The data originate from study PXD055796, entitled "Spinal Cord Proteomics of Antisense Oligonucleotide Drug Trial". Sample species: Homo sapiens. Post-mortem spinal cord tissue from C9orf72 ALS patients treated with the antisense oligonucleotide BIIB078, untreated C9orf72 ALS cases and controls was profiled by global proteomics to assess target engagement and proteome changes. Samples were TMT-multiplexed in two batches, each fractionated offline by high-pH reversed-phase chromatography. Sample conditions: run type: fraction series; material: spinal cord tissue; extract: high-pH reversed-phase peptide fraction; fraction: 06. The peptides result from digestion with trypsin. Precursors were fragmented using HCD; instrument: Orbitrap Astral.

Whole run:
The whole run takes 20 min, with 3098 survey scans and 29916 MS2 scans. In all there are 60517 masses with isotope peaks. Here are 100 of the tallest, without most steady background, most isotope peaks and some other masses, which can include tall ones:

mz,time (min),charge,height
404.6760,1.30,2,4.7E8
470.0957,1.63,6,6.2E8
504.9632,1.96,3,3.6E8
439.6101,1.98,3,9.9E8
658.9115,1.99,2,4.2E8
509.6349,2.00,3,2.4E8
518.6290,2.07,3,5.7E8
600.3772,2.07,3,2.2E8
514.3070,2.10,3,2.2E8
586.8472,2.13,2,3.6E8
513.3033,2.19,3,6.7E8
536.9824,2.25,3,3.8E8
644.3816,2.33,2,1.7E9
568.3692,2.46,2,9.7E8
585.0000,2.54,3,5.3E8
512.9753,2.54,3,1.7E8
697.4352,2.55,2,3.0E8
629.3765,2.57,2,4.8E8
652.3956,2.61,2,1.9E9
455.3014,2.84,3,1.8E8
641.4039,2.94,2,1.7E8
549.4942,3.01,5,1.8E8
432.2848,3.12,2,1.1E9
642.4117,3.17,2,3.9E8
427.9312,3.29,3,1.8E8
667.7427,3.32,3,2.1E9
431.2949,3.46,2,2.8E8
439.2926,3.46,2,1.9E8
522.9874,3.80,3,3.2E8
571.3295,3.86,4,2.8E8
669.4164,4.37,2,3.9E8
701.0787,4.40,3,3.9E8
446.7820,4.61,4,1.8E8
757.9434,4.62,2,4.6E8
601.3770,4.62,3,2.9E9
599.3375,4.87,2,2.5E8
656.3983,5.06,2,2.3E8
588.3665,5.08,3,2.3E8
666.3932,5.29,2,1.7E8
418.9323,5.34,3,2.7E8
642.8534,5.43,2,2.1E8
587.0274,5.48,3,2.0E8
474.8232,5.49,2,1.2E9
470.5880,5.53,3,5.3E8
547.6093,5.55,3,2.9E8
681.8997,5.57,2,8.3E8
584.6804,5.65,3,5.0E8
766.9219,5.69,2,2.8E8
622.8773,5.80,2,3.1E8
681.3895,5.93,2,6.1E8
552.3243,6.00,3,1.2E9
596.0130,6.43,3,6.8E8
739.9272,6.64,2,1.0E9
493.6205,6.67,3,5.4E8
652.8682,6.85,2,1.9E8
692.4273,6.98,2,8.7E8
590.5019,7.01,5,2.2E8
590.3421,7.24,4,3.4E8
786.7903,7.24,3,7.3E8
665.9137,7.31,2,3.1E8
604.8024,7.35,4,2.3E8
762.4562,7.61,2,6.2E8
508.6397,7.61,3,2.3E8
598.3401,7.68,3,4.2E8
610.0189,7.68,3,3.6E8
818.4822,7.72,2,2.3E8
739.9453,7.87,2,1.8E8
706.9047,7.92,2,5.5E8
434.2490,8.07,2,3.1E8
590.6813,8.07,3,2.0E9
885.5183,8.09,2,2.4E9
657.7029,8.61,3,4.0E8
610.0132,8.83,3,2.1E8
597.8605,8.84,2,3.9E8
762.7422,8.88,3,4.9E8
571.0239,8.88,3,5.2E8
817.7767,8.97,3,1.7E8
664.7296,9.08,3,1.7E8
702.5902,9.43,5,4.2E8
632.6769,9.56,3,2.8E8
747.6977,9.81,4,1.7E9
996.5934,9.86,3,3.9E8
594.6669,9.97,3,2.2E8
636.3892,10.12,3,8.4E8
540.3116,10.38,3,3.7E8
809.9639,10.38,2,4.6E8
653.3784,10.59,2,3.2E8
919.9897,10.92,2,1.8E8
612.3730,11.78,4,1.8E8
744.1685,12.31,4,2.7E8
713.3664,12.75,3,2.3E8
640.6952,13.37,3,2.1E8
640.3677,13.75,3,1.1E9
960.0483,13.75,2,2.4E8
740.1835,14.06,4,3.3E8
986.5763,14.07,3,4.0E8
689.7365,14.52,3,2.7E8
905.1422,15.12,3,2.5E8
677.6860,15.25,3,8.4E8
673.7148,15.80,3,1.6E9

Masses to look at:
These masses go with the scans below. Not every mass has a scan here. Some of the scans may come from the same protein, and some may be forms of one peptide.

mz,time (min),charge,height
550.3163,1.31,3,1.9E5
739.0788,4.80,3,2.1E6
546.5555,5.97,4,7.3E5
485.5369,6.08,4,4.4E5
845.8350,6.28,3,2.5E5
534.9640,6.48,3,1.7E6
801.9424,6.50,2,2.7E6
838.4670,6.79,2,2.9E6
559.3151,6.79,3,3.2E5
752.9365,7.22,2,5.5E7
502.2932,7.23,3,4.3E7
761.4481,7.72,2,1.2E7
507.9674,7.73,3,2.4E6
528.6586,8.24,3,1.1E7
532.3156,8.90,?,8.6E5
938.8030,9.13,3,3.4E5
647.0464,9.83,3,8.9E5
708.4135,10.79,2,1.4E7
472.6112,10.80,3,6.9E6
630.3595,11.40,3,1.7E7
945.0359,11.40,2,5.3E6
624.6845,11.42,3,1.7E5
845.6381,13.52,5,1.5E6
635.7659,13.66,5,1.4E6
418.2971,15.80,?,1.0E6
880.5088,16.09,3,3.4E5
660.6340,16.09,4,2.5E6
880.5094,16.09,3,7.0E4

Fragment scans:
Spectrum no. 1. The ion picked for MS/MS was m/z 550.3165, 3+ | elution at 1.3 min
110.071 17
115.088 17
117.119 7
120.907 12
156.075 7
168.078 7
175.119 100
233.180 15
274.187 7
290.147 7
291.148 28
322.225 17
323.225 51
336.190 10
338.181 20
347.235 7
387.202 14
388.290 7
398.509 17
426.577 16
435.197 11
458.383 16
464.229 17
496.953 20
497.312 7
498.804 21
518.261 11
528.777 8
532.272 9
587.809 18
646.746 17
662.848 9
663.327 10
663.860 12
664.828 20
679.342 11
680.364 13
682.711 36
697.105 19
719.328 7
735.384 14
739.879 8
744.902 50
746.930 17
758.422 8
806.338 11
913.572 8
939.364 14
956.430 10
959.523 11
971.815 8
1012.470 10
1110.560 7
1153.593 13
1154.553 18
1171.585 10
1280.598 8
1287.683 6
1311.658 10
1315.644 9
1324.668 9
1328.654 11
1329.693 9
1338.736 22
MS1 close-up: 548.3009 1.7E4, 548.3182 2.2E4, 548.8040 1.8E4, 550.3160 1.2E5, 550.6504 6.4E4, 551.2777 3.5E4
Sequences that fit: unassigned

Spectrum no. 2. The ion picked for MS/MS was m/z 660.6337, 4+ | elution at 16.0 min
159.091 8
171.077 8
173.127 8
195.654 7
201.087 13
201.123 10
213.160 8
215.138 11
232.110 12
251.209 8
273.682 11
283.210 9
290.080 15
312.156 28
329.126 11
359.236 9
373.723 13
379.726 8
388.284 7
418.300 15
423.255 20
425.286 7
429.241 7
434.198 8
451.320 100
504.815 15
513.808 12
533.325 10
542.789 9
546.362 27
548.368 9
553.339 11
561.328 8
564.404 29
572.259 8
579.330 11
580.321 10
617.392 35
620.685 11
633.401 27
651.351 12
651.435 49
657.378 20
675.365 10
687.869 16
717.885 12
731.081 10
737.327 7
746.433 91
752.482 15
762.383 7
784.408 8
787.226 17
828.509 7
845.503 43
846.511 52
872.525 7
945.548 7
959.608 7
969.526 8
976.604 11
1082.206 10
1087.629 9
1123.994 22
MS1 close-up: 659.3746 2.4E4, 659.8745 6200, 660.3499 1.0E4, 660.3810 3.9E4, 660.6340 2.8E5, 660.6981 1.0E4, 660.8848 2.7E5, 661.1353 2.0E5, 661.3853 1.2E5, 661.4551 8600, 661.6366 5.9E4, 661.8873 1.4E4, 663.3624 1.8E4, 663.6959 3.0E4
Sequences that fit:
* [TMTpro]-LQAEVLEC[Carbamidomethyl]VSLVELTSLK[TMTpro] (0.99)
Source protein: Adenine phosphoribosyltransferase (APRT, P07741)
Peak annotations: 451.320 (y1) | 564.404 (y2) | 651.435 (y3) | 752.482 (y4) | 418.300 (b1) | 546.362 (b2) | 617.392 (b3) | 746.433 (b4) | 845.503 (b5) | 1087.629 (b7) | 976.604 (y6-H2O) | 173.127 (int. SL-CO) | 201.087 (int. AE) | 201.123 (int. SL) | 213.160 (int. VL) | 215.138 (int. LT) | 290.080 (int. EC[Carbamidomethyl])

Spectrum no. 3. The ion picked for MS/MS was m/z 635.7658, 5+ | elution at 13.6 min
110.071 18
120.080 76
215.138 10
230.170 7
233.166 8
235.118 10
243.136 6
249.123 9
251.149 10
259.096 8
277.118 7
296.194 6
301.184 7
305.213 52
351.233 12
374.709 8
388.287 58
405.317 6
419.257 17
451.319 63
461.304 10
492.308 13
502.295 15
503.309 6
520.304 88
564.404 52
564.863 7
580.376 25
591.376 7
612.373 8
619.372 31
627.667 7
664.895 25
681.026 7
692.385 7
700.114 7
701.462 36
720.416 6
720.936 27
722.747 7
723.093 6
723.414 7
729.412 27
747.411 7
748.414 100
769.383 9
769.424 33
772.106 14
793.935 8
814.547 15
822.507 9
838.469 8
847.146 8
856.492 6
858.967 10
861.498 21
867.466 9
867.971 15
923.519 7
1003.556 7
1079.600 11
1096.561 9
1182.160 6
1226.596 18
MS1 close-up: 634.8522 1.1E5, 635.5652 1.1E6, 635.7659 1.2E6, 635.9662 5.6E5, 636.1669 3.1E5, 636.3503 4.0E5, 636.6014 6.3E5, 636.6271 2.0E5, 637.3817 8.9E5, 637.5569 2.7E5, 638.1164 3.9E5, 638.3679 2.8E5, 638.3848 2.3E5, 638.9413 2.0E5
Sequences that fit:
* [TMTpro]-NTVEIFK[TMTpro]FEEAENSLLHLK[TMTpro] as its M+1 isotope (0.99)
Source protein: Serum paraoxonase/arylesterase 2 (PON2, Q15165)
Peak annotations: 451.319 (y1) | 564.404 (y2) | 701.462 (y3) | 351.233 (y3^2+) | 814.547 (y4) | 664.895 (y9^2+) | 729.412 (y10^2+) | 793.935 (y11^2+) | 867.466 (y12^2+) | 722.747 (y13^3+) | 419.257 (b1) | 520.304 (b2) | 619.372 (b3) | 748.414 (b4) | 861.498 (b5) | 720.936 (b7^2+) | 923.519 (b10^2+) | 720.416 (y10-H2O^2+) | 858.967 (y12-NH3^2+) | 502.295 (b2-H2O) | 492.308 (a2) | 591.376 (a3) | 249.123 (int. FE-CO) | 251.149 (int. LH) | 277.118 (int. FE) | 580.376 (int. FK[TMTpro]) | 822.507 (int. EIFK[TMTpro]) | 856.492 (int. FK[TMTpro]FE) | 110.071 (imm. H) | 120.080 (imm. F) | 305.213 (cleaved tag) | 867.971 (y12^2+ iso1)

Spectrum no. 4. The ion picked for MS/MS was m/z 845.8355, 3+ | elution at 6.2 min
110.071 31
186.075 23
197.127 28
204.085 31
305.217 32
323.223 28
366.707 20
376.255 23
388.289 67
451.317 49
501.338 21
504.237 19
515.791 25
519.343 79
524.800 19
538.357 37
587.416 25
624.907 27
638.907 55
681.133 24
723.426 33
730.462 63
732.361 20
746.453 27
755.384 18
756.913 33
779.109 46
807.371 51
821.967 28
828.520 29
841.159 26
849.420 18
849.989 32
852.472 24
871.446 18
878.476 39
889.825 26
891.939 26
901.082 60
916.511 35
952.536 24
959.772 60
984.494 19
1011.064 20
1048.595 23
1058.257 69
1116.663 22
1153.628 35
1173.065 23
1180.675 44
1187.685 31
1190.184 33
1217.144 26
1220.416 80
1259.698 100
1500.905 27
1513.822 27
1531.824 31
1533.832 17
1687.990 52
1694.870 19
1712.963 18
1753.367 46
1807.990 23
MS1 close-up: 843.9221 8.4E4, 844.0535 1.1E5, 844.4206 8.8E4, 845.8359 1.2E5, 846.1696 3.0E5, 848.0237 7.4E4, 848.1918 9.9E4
Sequences that fit:
* [TMTpro]-TLPEVK[TMTpro]PNPVEGGASK[TMTpro] (0.90)
Source protein: Glutamate--cysteine ligase catalytic subunit (GCLC, P48506)
Peak annotations: 451.317 (y1) | 538.357 (y2) | 723.426 (y5) | 852.472 (y6) | 1048.595 (y8) | 524.800 (y8^2+) | 1259.698 (y10) | 519.343 (b2) | 638.907 (b6^2+) | 515.791 (y8-H2O^2+) | 501.338 (b2-H2O)

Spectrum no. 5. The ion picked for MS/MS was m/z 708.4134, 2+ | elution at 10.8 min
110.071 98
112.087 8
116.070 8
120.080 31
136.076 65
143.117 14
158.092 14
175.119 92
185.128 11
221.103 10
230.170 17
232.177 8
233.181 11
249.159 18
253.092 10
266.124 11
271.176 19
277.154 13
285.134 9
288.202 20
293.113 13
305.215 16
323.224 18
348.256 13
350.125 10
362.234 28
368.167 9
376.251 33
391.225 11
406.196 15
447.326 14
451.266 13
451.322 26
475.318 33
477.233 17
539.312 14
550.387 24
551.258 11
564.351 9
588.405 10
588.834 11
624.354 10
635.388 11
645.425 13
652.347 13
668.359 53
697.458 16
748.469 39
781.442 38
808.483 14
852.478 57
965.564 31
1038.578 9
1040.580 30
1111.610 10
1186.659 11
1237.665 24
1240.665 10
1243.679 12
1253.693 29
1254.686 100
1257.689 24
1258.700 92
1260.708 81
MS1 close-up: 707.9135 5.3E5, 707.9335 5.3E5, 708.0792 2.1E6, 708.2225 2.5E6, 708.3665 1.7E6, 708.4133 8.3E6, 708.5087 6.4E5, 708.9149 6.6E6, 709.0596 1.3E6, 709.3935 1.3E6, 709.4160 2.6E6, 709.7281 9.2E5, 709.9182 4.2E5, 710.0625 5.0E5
Sequences that fit:
* [TMTpro]-AYELALYLR (0.99)
Source protein: Isoform IIb of Profilin-2 (PFN2, P35080-2)
Peak annotations: 175.119 (y1) | 288.202 (y2) | 451.266 (y3) | 564.351 (y4) | 635.388 (y5) | 748.469 (y6) | 1040.580 (y8) | 376.251 (b1) | 539.312 (b2) | 668.359 (b3) | 781.442 (b4) | 852.478 (b5) | 965.564 (b6) | 158.092 (y1-NH3) | 271.176 (y2-NH3) | 348.256 (a1) | 406.196 (int. YEL) | 477.233 (int. YELA) | 112.087 (imm. R-NH3) | 136.076 (imm. Y) | 305.215 (cleaved tag)

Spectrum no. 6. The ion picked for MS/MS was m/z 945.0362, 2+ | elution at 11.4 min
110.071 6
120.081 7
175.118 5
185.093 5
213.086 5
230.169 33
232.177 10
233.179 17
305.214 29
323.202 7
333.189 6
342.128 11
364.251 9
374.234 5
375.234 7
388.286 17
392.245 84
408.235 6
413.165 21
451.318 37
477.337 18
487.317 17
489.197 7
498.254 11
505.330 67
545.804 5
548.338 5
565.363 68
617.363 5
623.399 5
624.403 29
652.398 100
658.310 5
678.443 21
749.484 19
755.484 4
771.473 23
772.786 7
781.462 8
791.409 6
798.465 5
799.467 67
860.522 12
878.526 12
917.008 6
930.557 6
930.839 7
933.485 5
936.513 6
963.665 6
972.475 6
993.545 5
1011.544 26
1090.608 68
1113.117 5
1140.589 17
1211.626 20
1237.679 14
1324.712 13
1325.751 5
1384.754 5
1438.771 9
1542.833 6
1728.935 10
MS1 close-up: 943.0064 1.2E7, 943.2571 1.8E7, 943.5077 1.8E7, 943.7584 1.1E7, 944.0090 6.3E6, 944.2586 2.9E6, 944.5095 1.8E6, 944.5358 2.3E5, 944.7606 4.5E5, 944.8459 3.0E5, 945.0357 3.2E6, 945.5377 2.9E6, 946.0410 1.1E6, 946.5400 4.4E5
Sequences that fit:
* [TMTpro]-SLFFPDEAINK[TMTpro] (0.99)
Source protein: Glutamate--cysteine ligase catalytic subunit (GCLC, P48506)
Peak annotations: 451.318 (y1) | 565.363 (y2) | 678.443 (y3) | 749.484 (y4) | 878.526 (y5) | 993.545 (y6) | 1090.608 (y7) | 545.804 (y7^2+) | 1237.679 (y8) | 1384.754 (y9) | 392.245 (b1) | 505.330 (b2) | 652.398 (b3) | 799.467 (b4) | 1011.544 (b6) | 1140.589 (b7) | 1211.626 (b8) | 1324.712 (b9) | 1438.771 (b10) | 548.338 (y2-NH3) | 860.522 (y5-H2O) | 487.317 (b2-H2O) | 781.462 (b4-H2O) | 364.251 (a1) | 477.337 (a2) | 624.403 (a3) | 771.473 (a4) | 936.513 (parent-NH3^2+) | 185.093 (int. PD-CO) | 213.086 (int. PD) | 342.128 (int. PDE) | 413.165 (int. PDEA) | 489.197 (int. FPDE) | 120.081 (imm. F) | 305.214 (cleaved tag)

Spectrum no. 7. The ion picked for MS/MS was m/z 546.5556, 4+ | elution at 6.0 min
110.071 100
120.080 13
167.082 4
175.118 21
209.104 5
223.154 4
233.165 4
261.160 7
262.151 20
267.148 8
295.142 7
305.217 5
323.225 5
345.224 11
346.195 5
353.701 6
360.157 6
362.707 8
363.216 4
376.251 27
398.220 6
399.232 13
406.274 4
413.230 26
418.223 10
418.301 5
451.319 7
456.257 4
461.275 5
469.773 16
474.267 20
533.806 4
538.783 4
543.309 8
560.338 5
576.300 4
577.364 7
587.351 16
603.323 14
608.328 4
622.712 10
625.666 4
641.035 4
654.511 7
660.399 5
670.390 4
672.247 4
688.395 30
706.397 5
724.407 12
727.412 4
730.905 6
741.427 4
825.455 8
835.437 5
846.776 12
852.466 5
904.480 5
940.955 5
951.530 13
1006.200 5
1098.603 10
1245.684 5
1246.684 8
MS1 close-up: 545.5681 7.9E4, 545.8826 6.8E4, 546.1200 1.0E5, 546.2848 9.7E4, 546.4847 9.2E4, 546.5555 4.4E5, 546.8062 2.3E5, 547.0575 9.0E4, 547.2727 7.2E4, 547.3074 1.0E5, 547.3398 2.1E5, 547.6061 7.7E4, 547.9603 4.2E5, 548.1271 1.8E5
Sequences that fit:
* [TMTpro]-APSQHIFFVQHIEAVR (0.99)
Source protein: 1-phosphatidylinositol 4,5-bisphosphate phosphodiesterase delta-3 (PLCD3, Q8N3E9)
Peak annotations: 175.118 (y1) | 345.224 (y3) | 474.267 (y4) | 587.351 (y5) | 724.407 (y6) | 362.707 (y6^2+) | 852.466 (y7) | 951.530 (y8) | 1098.603 (y9) | 1245.684 (y10) | 904.480 (y15^2+) | 603.323 (y15^3+) | 376.251 (b1) | 560.338 (b3) | 688.395 (b4) | 825.455 (b5) | 413.230 (b5^2+) | 469.773 (b6^2+) | 543.309 (b7^2+) | 456.257 (y4-H2O) | 706.397 (y6-H2O) | 353.701 (y6-H2O^2+) | 835.437 (y7-NH3) | 418.223 (y7-NH3^2+) | 670.390 (b4-H2O) | 608.328 (b8-NH3^2+) | 660.399 (a4) | 233.165 (int. IF-CO) | 261.160 (int. IF) | 267.148 (int. FF-CO) | 295.142 (int. FF) | 398.220 (int. HIF) | 110.071 (imm. H) | 120.080 (imm. F)

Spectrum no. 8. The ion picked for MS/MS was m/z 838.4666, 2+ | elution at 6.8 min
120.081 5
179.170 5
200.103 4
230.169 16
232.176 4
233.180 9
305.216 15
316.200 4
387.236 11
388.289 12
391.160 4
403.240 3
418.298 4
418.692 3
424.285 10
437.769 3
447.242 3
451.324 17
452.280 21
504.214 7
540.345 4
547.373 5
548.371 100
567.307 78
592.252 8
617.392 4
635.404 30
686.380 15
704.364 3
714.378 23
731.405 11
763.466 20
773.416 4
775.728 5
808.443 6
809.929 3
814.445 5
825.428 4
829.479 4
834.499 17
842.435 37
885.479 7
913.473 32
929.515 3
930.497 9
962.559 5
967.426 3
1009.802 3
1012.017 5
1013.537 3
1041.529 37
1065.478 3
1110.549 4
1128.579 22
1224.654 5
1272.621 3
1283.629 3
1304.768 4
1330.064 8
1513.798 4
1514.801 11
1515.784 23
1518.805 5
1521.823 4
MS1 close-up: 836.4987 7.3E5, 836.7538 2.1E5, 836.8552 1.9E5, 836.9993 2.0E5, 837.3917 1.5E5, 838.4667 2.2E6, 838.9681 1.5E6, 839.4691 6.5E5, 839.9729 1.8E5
Sequences that fit:
* [TMTpro]-FDFQAQSPK[TMTpro] (0.99)
Source protein: Vinexin (SORBS3, O60504)
Peak annotations: 451.324 (y1) | 548.371 (y2) | 635.404 (y3) | 763.466 (y4) | 834.499 (y5) | 962.559 (y6) | 1224.654 (y8) | 452.280 (b1) | 567.307 (b2) | 714.378 (b3) | 842.435 (b4) | 913.473 (b5) | 1041.529 (b6) | 617.392 (y3-H2O) | 1110.549 (b7-H2O) | 424.285 (a1) | 686.380 (a3) | 814.445 (a4) | 885.479 (a5) | 1013.537 (a6) | 200.103 (int. QA) | 391.160 (int. DFQ) | 120.081 (imm. F) | 305.216 (cleaved tag)

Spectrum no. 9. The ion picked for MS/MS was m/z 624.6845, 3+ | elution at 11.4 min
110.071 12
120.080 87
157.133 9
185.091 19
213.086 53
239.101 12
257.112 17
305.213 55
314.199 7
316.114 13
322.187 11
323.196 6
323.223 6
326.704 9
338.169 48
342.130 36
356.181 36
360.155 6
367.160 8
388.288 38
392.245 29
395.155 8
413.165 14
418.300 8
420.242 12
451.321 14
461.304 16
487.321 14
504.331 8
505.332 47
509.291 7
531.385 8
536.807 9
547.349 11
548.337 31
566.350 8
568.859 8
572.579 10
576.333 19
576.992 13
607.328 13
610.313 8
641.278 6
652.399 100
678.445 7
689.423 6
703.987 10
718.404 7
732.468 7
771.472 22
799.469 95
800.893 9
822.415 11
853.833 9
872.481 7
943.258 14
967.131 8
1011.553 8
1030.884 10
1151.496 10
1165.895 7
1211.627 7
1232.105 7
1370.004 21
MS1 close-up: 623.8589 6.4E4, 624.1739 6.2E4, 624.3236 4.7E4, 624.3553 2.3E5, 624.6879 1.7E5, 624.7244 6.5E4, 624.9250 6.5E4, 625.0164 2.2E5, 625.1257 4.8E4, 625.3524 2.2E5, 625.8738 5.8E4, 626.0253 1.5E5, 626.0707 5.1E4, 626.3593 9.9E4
Compared with scan 6, this peptide measures about 17.03 Da lighter. The peaks in common include scan 6's b1, b2, b3, b4, b6, b8 and y1. Moved by the same mass: that scan's y2 to 548.337, y4 to 732.468.
Sequences that fit:
* [TMTpro]-SLFFPDEAIN[Ammonia-loss]K[TMTpro] (0.70)
* anything else (0.30)
Source protein: Glutamate--cysteine ligase catalytic subunit (GCLC, P48506), if the peptide is right
Peak annotations: 451.321 (y1) | 548.337 (y2) | 732.468 (y4) | 392.245 (b1) | 505.332 (b2) | 652.399 (b3) | 799.469 (b4) | 1011.553 (b6) | 1211.627 (b8) | 487.321 (b2-H2O) | 771.472 (a4) | 316.114 (int. DEA) | 342.130 (int. PDE) | 360.155 (int. FPD) | 413.165 (int. PDEA) | 120.080 (imm. F) | 305.213 (cleaved tag)

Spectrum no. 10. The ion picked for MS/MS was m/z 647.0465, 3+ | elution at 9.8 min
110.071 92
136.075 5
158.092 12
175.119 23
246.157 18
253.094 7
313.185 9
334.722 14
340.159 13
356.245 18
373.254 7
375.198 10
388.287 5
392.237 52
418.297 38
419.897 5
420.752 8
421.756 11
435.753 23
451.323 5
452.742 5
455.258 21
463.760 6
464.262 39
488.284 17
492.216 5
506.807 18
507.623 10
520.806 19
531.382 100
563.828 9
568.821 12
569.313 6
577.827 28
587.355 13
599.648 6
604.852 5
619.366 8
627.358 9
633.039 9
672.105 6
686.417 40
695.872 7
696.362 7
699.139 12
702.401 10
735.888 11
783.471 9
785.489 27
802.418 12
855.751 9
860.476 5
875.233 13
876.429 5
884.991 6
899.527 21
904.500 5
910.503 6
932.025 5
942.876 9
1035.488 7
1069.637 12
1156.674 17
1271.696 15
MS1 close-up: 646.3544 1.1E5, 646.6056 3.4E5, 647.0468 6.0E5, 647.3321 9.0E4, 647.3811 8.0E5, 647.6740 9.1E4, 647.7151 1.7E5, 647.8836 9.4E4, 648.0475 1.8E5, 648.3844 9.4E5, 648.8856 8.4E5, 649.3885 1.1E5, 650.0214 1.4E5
Sequences that fit:
* [TMTpro]-LLHDSGLNVVVLEAR (0.99)
Source protein: Amine oxidase [flavin-containing] B (MAOB, P27338)
Peak annotations: 175.119 (y1) | 246.157 (y2) | 375.198 (y3) | 488.284 (y4) | 587.355 (y5) | 686.417 (y6) | 785.489 (y7) | 899.527 (y8) | 506.807 (y9^2+) | 1069.637 (y10) | 1156.674 (y11) | 1271.696 (y12) | 418.297 (b1) | 531.382 (b2) | 334.722 (b3^2+) | 783.471 (b4) | 392.237 (b4^2+) | 435.753 (b5^2+) | 464.262 (b6^2+) | 520.806 (b7^2+) | 577.827 (b8^2+) | 627.358 (b9^2+) | 158.092 (y1-NH3) | 695.872 (y13-H2O^2+) | 696.362 (y13-NH3^2+) | 455.258 (b6-H2O^2+) | 568.821 (b8-H2O^2+) | 569.313 (b8-NH3^2+) | 253.094 (int. HD) | 313.185 (int. NVV) | 110.071 (imm. H)

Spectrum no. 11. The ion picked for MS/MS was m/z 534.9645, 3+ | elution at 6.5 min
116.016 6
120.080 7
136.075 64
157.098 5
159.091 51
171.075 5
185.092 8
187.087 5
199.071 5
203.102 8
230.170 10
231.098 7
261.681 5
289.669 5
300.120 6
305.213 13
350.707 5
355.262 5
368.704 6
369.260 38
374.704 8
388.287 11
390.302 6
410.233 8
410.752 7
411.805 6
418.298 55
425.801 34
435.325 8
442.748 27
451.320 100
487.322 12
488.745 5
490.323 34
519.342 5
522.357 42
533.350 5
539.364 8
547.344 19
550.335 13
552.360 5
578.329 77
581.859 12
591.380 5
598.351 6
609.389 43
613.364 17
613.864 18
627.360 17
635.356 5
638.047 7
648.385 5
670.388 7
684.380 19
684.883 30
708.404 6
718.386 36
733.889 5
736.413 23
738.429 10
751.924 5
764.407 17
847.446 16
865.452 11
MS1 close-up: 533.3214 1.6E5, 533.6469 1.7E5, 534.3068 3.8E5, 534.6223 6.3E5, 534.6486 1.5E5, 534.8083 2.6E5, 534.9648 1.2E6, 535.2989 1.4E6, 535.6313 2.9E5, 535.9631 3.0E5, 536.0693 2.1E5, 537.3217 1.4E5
Sequences that fit:
* [TMTpro]-LC[Carbamidomethyl]WTESAK[TMTpro] (0.99)
Source protein: Amine oxidase [flavin-containing] B (MAOB, P27338)
Peak annotations: 451.320 (y1) | 522.357 (y2) | 261.681 (y2^2+) | 609.389 (y3) | 738.429 (y4) | 418.298 (b1) | 578.329 (b2) | 764.407 (b3) | 865.452 (b4) | 591.380 (y3-H2O) | 847.446 (b4-H2O) | 390.302 (a1) | 550.335 (a2) | 736.413 (a3) | 203.102 (int. TE-CO) | 231.098 (int. TE) | 159.091 (imm. W) | 305.213 (cleaved tag)

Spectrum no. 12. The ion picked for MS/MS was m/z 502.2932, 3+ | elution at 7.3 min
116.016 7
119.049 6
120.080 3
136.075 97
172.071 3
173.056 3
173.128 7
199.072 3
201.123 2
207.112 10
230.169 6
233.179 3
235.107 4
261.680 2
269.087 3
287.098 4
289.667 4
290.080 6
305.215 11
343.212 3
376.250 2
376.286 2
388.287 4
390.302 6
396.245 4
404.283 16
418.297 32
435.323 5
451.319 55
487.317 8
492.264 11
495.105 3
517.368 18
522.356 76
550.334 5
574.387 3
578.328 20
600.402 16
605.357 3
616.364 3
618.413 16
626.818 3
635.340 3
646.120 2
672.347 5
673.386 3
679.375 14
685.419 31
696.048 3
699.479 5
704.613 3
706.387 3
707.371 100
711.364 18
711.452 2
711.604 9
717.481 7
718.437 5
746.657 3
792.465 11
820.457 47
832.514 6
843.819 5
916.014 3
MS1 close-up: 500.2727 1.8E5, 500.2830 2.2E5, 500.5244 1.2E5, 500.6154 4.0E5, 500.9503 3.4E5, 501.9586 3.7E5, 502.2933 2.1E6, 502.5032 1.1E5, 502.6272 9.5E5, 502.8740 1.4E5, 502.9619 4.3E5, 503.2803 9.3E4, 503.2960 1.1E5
Sequences that fit:
* [TMTpro]-LC[Carbamidomethyl]ELYAK[TMTpro] (0.75)
* [TMTpro]-IC[Carbamidomethyl]ELYAK[TMTpro] (0.25)
Source protein: Amine oxidase [flavin-containing] B (MAOB, P27338) (or a close relative)
Peak annotations under the best match: 451.319 (y1) | 522.356 (y2) | 261.680 (y2^2+) | 685.419 (y3) | 343.212 (y3^2+) | 418.297 (b1) | 578.328 (b2) | 707.371 (b3) | 820.457 (b4) | 390.302 (a1) | 550.334 (a2) | 679.375 (a3) | 792.465 (a4) | 207.112 (int. YA-CO) | 235.107 (int. YA) | 290.080 (int. C[Carbamidomethyl]E) | 136.075 (imm. Y) | 305.215 (cleaved tag)

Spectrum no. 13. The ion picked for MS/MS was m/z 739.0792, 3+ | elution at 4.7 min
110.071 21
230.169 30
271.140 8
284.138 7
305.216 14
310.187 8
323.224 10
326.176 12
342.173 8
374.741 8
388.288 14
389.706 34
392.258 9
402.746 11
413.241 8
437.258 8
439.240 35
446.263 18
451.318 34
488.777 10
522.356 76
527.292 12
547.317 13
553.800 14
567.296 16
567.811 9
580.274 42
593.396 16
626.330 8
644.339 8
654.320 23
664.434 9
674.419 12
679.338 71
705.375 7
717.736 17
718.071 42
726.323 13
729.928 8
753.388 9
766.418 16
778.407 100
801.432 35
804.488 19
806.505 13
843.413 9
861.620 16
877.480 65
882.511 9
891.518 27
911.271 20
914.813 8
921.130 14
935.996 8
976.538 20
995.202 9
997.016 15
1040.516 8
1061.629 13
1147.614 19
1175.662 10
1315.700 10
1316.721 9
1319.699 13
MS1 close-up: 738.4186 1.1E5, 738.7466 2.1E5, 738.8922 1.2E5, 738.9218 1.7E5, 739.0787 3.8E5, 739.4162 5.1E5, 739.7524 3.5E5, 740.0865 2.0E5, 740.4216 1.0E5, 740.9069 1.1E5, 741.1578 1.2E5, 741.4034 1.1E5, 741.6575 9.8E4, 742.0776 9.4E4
Sequences that fit:
* [TMTpro]-C[Carbamidomethyl]DVVVVGGGISGM[Oxidation]AAAK[TMTpro] (0.90)
Source protein: Amine oxidase [flavin-containing] B (MAOB, P27338)
Peak annotations: 451.318 (y1) | 522.356 (y2) | 593.396 (y3) | 664.434 (y4) | 580.274 (b2) | 679.338 (b3) | 778.407 (b4) | 877.480 (b5) | 976.538 (b6) | 1147.614 (b9) | 804.488 (y6-CH4SO) | 891.518 (y7-CH4SO) | 1061.629 (y9-CH4SO) | 1175.662 (y11-CH4SO) | 437.258 (a1) | 717.736 (parent-CH4SO^3+) | 271.140 (int. VGGG) | 413.241 (int. DVVV) | 305.216 (cleaved tag) | 718.071 (parent-CH4SO^3+ iso1)

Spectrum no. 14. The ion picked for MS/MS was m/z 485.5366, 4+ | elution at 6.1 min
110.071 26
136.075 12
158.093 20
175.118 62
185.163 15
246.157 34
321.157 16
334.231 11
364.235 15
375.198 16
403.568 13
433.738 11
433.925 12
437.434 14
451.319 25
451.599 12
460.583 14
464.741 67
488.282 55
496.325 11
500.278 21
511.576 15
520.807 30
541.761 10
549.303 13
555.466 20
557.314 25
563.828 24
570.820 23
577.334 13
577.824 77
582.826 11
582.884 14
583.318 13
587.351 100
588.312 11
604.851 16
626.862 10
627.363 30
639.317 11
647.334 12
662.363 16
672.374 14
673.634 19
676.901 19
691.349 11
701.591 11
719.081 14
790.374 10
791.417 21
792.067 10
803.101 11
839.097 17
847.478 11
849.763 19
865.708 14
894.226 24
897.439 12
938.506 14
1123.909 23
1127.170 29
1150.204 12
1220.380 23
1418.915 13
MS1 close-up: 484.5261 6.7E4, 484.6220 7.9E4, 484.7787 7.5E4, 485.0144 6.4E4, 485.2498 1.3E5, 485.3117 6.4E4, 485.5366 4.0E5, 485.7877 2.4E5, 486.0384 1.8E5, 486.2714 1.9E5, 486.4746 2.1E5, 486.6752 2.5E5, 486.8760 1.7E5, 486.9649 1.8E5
The same neutral mass as scan 10, in a different charge state, but 4 min earlier. Shared peaks include scan 10's b7^2+, b8^2+, b9^2+, y1, y2, y3, y4 and y5.
Sequences that fit:
* [TMTpro]-LLHDSGLNVVVLEAR (0.99)
Source protein: Amine oxidase [flavin-containing] B (MAOB, P27338)
Peak annotations: 175.118 (y1) | 246.157 (y2) | 375.198 (y3) | 488.282 (y4) | 587.351 (y5) | 520.807 (b7^2+) | 577.824 (b8^2+) | 627.363 (b9^2+) | 676.901 (b10^2+) | 158.093 (y1-NH3) | 110.071 (imm. H)

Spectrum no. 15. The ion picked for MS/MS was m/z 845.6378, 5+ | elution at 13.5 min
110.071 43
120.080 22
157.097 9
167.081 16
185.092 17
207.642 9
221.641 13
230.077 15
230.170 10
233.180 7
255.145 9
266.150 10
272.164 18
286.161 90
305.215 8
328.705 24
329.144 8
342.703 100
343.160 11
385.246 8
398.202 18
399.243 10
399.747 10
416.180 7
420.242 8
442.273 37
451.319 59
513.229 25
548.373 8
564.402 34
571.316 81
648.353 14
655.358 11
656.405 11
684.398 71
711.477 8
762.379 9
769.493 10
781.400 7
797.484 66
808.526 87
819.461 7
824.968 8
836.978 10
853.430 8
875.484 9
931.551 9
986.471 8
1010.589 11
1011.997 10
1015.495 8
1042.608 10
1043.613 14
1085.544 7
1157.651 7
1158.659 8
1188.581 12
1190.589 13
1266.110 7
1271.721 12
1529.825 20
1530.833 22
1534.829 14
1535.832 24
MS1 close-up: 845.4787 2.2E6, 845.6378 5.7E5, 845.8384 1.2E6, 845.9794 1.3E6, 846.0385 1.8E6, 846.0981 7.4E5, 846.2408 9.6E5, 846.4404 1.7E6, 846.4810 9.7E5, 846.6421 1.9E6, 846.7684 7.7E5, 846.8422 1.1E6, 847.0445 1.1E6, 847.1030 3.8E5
Sequences that fit:
* [TMTpro]-HELLPSVNDITAVGPAHFYATNDHYFSDPFLK[TMTpro] (0.90)
Source protein: Serum paraoxonase/arylesterase 2 (PON2, Q15165)
Peak annotations: 451.319 (y1) | 564.402 (y2) | 711.477 (y3) | 808.526 (y4) | 1010.589 (y6) | 1157.651 (y7) | 1266.110 (y19^2+) | 442.273 (b1) | 221.641 (b1^2+) | 571.316 (b2) | 286.161 (b2^2+) | 684.398 (b3) | 342.703 (b3^2+) | 797.484 (b4) | 399.243 (b4^2+) | 655.358 (b9^2+) | 656.405 (a3) | 769.493 (a4) | 157.097 (int. VG) | 167.081 (int. PS-H2O) | 185.092 (int. PS) | 230.077 (int. ND) | 329.144 (int. VND) | 343.160 (int. NDI) | 385.246 (int. ITAV) | 398.202 (int. PSVN) | 416.180 (int. SVND) | 513.229 (int. PSVND) | 110.071 (imm. H) | 120.080 (imm. F) | 305.215 (cleaved tag) | 399.747 (b4^2+ iso1) | 1158.659 (y7 iso1)

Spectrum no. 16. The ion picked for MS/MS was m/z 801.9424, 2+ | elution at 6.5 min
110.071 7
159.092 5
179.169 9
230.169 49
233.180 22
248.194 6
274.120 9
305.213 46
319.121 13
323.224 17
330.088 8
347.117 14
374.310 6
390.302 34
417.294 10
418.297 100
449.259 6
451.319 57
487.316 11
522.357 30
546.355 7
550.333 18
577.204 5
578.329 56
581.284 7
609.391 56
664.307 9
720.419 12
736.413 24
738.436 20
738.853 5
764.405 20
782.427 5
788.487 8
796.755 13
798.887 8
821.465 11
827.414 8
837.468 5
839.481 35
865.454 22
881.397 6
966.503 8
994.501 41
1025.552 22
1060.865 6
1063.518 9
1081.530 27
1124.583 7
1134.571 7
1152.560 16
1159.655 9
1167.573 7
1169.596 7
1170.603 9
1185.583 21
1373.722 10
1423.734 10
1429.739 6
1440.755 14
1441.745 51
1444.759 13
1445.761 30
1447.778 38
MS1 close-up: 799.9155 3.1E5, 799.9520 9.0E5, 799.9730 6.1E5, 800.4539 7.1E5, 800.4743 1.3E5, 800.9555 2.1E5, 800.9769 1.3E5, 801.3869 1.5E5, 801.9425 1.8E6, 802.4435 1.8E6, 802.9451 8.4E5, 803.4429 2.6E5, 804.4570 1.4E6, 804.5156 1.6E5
The same neutral mass as scan 11, in a different charge state and at about the same time. The peaks in common include that scan's b1, b2, b3, b4, y1, y2, y3 and y4.
Sequences that fit:
* [TMTpro]-LC[Carbamidomethyl]WTESAK[TMTpro] (0.99)
Source protein: Amine oxidase [flavin-containing] B (MAOB, P27338)
Peak annotations: 451.319 (y1) | 522.357 (y2) | 609.391 (y3) | 738.436 (y4) | 839.481 (y5) | 1025.552 (y6) | 1185.583 (y7) | 418.297 (b1) | 578.329 (b2) | 764.405 (b3) | 865.454 (b4) | 994.501 (b5) | 1081.530 (b6) | 1152.560 (b7) | 720.419 (y4-H2O) | 821.465 (y5-H2O) | 1167.573 (y7-H2O) | 1063.518 (b6-H2O) | 1134.571 (b7-H2O) | 390.302 (a1) | 550.333 (a2) | 736.413 (a3) | 966.503 (a5) | 319.121 (int. C[Carbamidomethyl]W-CO) | 347.117 (int. C[Carbamidomethyl]W) | 577.204 (int. C[Carbamidomethyl]WTE) | 159.092 (imm. W) | 305.213 (cleaved tag)

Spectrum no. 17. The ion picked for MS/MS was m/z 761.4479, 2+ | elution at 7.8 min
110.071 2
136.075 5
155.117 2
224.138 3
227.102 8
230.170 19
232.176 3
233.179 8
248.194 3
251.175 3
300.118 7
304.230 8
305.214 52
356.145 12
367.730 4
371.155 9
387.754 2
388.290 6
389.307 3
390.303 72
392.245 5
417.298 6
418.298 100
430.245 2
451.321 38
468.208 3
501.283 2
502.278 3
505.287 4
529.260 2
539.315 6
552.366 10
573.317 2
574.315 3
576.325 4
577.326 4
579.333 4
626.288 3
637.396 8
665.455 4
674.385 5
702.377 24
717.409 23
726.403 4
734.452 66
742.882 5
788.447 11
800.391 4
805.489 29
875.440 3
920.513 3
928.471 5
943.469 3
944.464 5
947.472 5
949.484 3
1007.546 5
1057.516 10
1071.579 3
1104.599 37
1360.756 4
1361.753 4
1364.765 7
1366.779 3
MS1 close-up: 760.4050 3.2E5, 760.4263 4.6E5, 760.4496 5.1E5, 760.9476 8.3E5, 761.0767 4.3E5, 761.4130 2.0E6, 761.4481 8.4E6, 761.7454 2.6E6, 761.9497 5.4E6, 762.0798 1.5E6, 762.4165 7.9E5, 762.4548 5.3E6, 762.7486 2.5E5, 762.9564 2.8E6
Sequences that fit:
* [TMTpro]-IPSDAPWK[TMTpro] (0.99)
Source protein: Amine oxidase [flavin-containing] B (MAOB, P27338)
Peak annotations: 451.321 (y1) | 637.396 (y2) | 734.452 (y3) | 805.489 (y4) | 920.513 (y5) | 1007.546 (y6) | 1104.599 (y7) | 418.298 (b1) | 717.409 (b4) | 788.447 (b5) | 1071.579 (b7) | 390.303 (a1) | 300.118 (int. PSD) | 371.155 (int. PSDA) | 468.208 (int. PSDAP) | 305.214 (cleaved tag)

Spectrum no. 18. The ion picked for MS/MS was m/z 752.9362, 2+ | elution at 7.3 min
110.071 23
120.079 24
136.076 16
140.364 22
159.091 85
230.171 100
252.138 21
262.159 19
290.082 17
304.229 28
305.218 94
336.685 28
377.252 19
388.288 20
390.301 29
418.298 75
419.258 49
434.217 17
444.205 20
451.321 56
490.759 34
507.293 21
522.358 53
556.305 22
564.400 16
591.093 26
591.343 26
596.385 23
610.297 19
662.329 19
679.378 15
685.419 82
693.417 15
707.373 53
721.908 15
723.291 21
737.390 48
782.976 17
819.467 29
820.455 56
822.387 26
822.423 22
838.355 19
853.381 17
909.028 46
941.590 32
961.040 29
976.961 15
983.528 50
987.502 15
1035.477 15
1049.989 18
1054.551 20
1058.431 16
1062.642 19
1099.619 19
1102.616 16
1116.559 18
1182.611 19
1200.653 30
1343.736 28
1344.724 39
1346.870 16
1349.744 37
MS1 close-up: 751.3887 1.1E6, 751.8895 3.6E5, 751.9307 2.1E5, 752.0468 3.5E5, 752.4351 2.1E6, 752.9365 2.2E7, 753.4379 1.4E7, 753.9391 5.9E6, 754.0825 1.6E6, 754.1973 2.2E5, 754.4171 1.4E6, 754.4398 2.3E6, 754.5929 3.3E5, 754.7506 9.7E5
Sequences that fit:
* [TMTpro]-LC[Carbamidomethyl]ELYAK[TMTpro] (0.70)
* [TMTpro]-IC[Carbamidomethyl]ELYAK[TMTpro] (0.25)
Source protein: Amine oxidase [flavin-containing] B (MAOB, P27338) (or a close relative)
Peak annotations under the best match: 451.321 (y1) | 522.358 (y2) | 685.419 (y3) | 418.298 (b1) | 707.373 (b3) | 820.455 (b4) | 983.528 (b5) | 1054.551 (b6) | 390.301 (a1) | 679.378 (a3) | 136.076 (imm. Y)

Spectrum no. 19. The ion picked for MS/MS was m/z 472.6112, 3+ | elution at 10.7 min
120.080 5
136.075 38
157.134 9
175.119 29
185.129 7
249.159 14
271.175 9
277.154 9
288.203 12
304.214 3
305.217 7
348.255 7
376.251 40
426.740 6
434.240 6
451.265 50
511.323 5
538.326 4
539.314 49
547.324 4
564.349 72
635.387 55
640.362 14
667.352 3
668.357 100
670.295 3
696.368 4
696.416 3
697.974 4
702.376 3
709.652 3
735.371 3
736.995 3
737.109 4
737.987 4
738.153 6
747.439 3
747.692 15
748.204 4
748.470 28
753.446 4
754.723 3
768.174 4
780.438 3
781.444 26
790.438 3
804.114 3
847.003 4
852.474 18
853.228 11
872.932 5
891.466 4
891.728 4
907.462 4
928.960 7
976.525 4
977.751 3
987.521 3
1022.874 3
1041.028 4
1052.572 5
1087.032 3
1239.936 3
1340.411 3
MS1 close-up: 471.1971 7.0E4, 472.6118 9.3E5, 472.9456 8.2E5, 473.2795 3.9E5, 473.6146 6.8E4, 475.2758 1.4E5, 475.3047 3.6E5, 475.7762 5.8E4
Same neutral mass as scan 5, in a different charge state and at about the same time. The peaks in common include scan 5's b4, b5, y1, y2, y3, y4, y5 and y6.
Sequences that fit:
* [TMTpro]-AYELALYLR (0.99)
Source protein: Isoform IIb of Profilin-2 (PFN2, P35080-2)
Peak annotations: 175.119 (y1) | 288.203 (y2) | 451.265 (y3) | 564.349 (y4) | 635.387 (y5) | 748.470 (y6) | 376.251 (b1) | 539.314 (b2) | 668.357 (b3) | 781.444 (b4) | 852.474 (b5) | 271.175 (y2-NH3) | 434.240 (y3-NH3) | 547.324 (y4-NH3) | 348.255 (a1) | 511.323 (a2) | 640.362 (a3) | 753.446 (a4) | 157.134 (int. LA-CO) | 185.129 (int. LA) | 249.159 (int. LY-CO) | 277.154 (int. LY) | 136.075 (imm. Y) | 305.217 (cleaved tag)

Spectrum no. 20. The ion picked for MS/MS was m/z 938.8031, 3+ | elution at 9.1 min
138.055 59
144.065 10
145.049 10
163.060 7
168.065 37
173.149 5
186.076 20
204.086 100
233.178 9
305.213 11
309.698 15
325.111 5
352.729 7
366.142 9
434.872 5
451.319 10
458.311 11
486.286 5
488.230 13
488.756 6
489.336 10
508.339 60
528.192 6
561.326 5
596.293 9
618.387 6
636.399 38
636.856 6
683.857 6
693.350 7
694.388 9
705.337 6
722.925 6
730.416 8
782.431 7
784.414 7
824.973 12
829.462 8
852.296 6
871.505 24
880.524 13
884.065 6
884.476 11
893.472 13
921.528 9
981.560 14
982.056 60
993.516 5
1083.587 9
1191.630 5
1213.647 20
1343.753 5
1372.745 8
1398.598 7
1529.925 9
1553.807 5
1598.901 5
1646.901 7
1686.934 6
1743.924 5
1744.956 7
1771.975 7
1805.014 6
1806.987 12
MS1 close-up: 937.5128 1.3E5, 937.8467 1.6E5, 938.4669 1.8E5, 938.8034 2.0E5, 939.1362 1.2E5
Sequences that fit: unidentified

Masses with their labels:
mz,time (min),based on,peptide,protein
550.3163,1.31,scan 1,unlabelled,-
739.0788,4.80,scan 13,[TMTpro]-C[Carbamidomethyl]DVVVVGGGISGM[Oxidation]AAAK[TMTpro],MAOB
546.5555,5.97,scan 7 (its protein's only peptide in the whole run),[TMTpro]-APSQHIFFVQHIEAVR,PLCD3 (rests on one peptide)
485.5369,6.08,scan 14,[TMTpro]-LLHDSGLNVVVLEAR,MAOB
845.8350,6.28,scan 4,[TMTpro]-TLPEVK[TMTpro]PNPVEGGASK[TMTpro],GCLC
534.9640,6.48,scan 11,[TMTpro]-LC[Carbamidomethyl]WTESAK[TMTpro],MAOB
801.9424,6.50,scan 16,[TMTpro]-LC[Carbamidomethyl]WTESAK[TMTpro],MAOB
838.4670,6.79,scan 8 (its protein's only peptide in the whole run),[TMTpro]-FDFQAQSPK[TMTpro],SORBS3 (rests on one peptide)
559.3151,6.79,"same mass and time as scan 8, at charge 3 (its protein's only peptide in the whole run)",[TMTpro]-FDFQAQSPK[TMTpro],SORBS3 (rests on one peptide)
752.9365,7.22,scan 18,[TMTpro]-LC[Carbamidomethyl]ELYAK[TMTpro] (I or L uncertain),MAOB (or a close relative)
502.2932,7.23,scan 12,[TMTpro]-LC[Carbamidomethyl]ELYAK[TMTpro] (I or L uncertain),MAOB (or a close relative)
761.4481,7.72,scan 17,[TMTpro]-IPSDAPWK[TMTpro],MAOB
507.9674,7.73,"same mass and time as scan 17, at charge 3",[TMTpro]-IPSDAPWK[TMTpro],MAOB
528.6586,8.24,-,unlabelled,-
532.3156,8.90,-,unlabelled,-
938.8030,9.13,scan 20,unlabelled,-
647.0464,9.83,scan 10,[TMTpro]-LLHDSGLNVVVLEAR,MAOB
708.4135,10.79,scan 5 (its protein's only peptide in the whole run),[TMTpro]-AYELALYLR,PFN2 (rests on one peptide)
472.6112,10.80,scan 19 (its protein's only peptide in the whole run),[TMTpro]-AYELALYLR,PFN2 (rests on one peptide)
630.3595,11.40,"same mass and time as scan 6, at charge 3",[TMTpro]-SLFFPDEAINK[TMTpro],GCLC
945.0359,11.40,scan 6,[TMTpro]-SLFFPDEAINK[TMTpro],GCLC
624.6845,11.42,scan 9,[TMTpro]-SLFFPDEAIN[Ammonia-loss]K[TMTpro] (uncertain),"GCLC, if the peptide is right"
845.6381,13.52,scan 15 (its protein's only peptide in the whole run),[TMTpro]-HELLPSVNDITAVGPAHFYATNDHYFSDPFLK[TMTpro],PON2 (rests on one peptide)
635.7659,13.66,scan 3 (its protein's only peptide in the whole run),[TMTpro]-NTVEIFK[TMTpro]FEEAENSLLHLK[TMTpro] as its M+1 isotope,PON2 (rests on one peptide)
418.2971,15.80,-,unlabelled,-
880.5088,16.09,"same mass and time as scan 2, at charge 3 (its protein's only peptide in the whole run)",[TMTpro]-LQAEVLEC[Carbamidomethyl]VSLVELTSLK[TMTpro],APRT (rests on one peptide)
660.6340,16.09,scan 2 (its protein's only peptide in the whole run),[TMTpro]-LQAEVLEC[Carbamidomethyl]VSLVELTSLK[TMTpro],APRT (rests on one peptide)
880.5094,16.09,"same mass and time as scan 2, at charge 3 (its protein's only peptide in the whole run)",[TMTpro]-LQAEVLEC[Carbamidomethyl]VSLVELTSLK[TMTpro],APRT (rests on one peptide)

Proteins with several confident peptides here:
- Scans 3 and 15: 2 peptides of Serum paraoxonase/arylesterase 2 (PON2, Q15165). These scans cover residues 138-156 and 160-191 of its 354 residues.
- Scans 4 and 6: 2 peptides of Glutamate--cysteine ligase catalytic subunit (GCLC, P48506). These scans cover residues 156-182 of its 637 residues. Scan 9 may belong here too.
- Scans 10, 11, 12, 13, 14, 16, 17 and 18: 5 peptides of Amine oxidase [flavin-containing] B (MAOB, P27338). These scans cover residues 5-36, 129-136, 155-162 and 364-370 of its 520 residues. 1 of the peptides could also come from a close relative.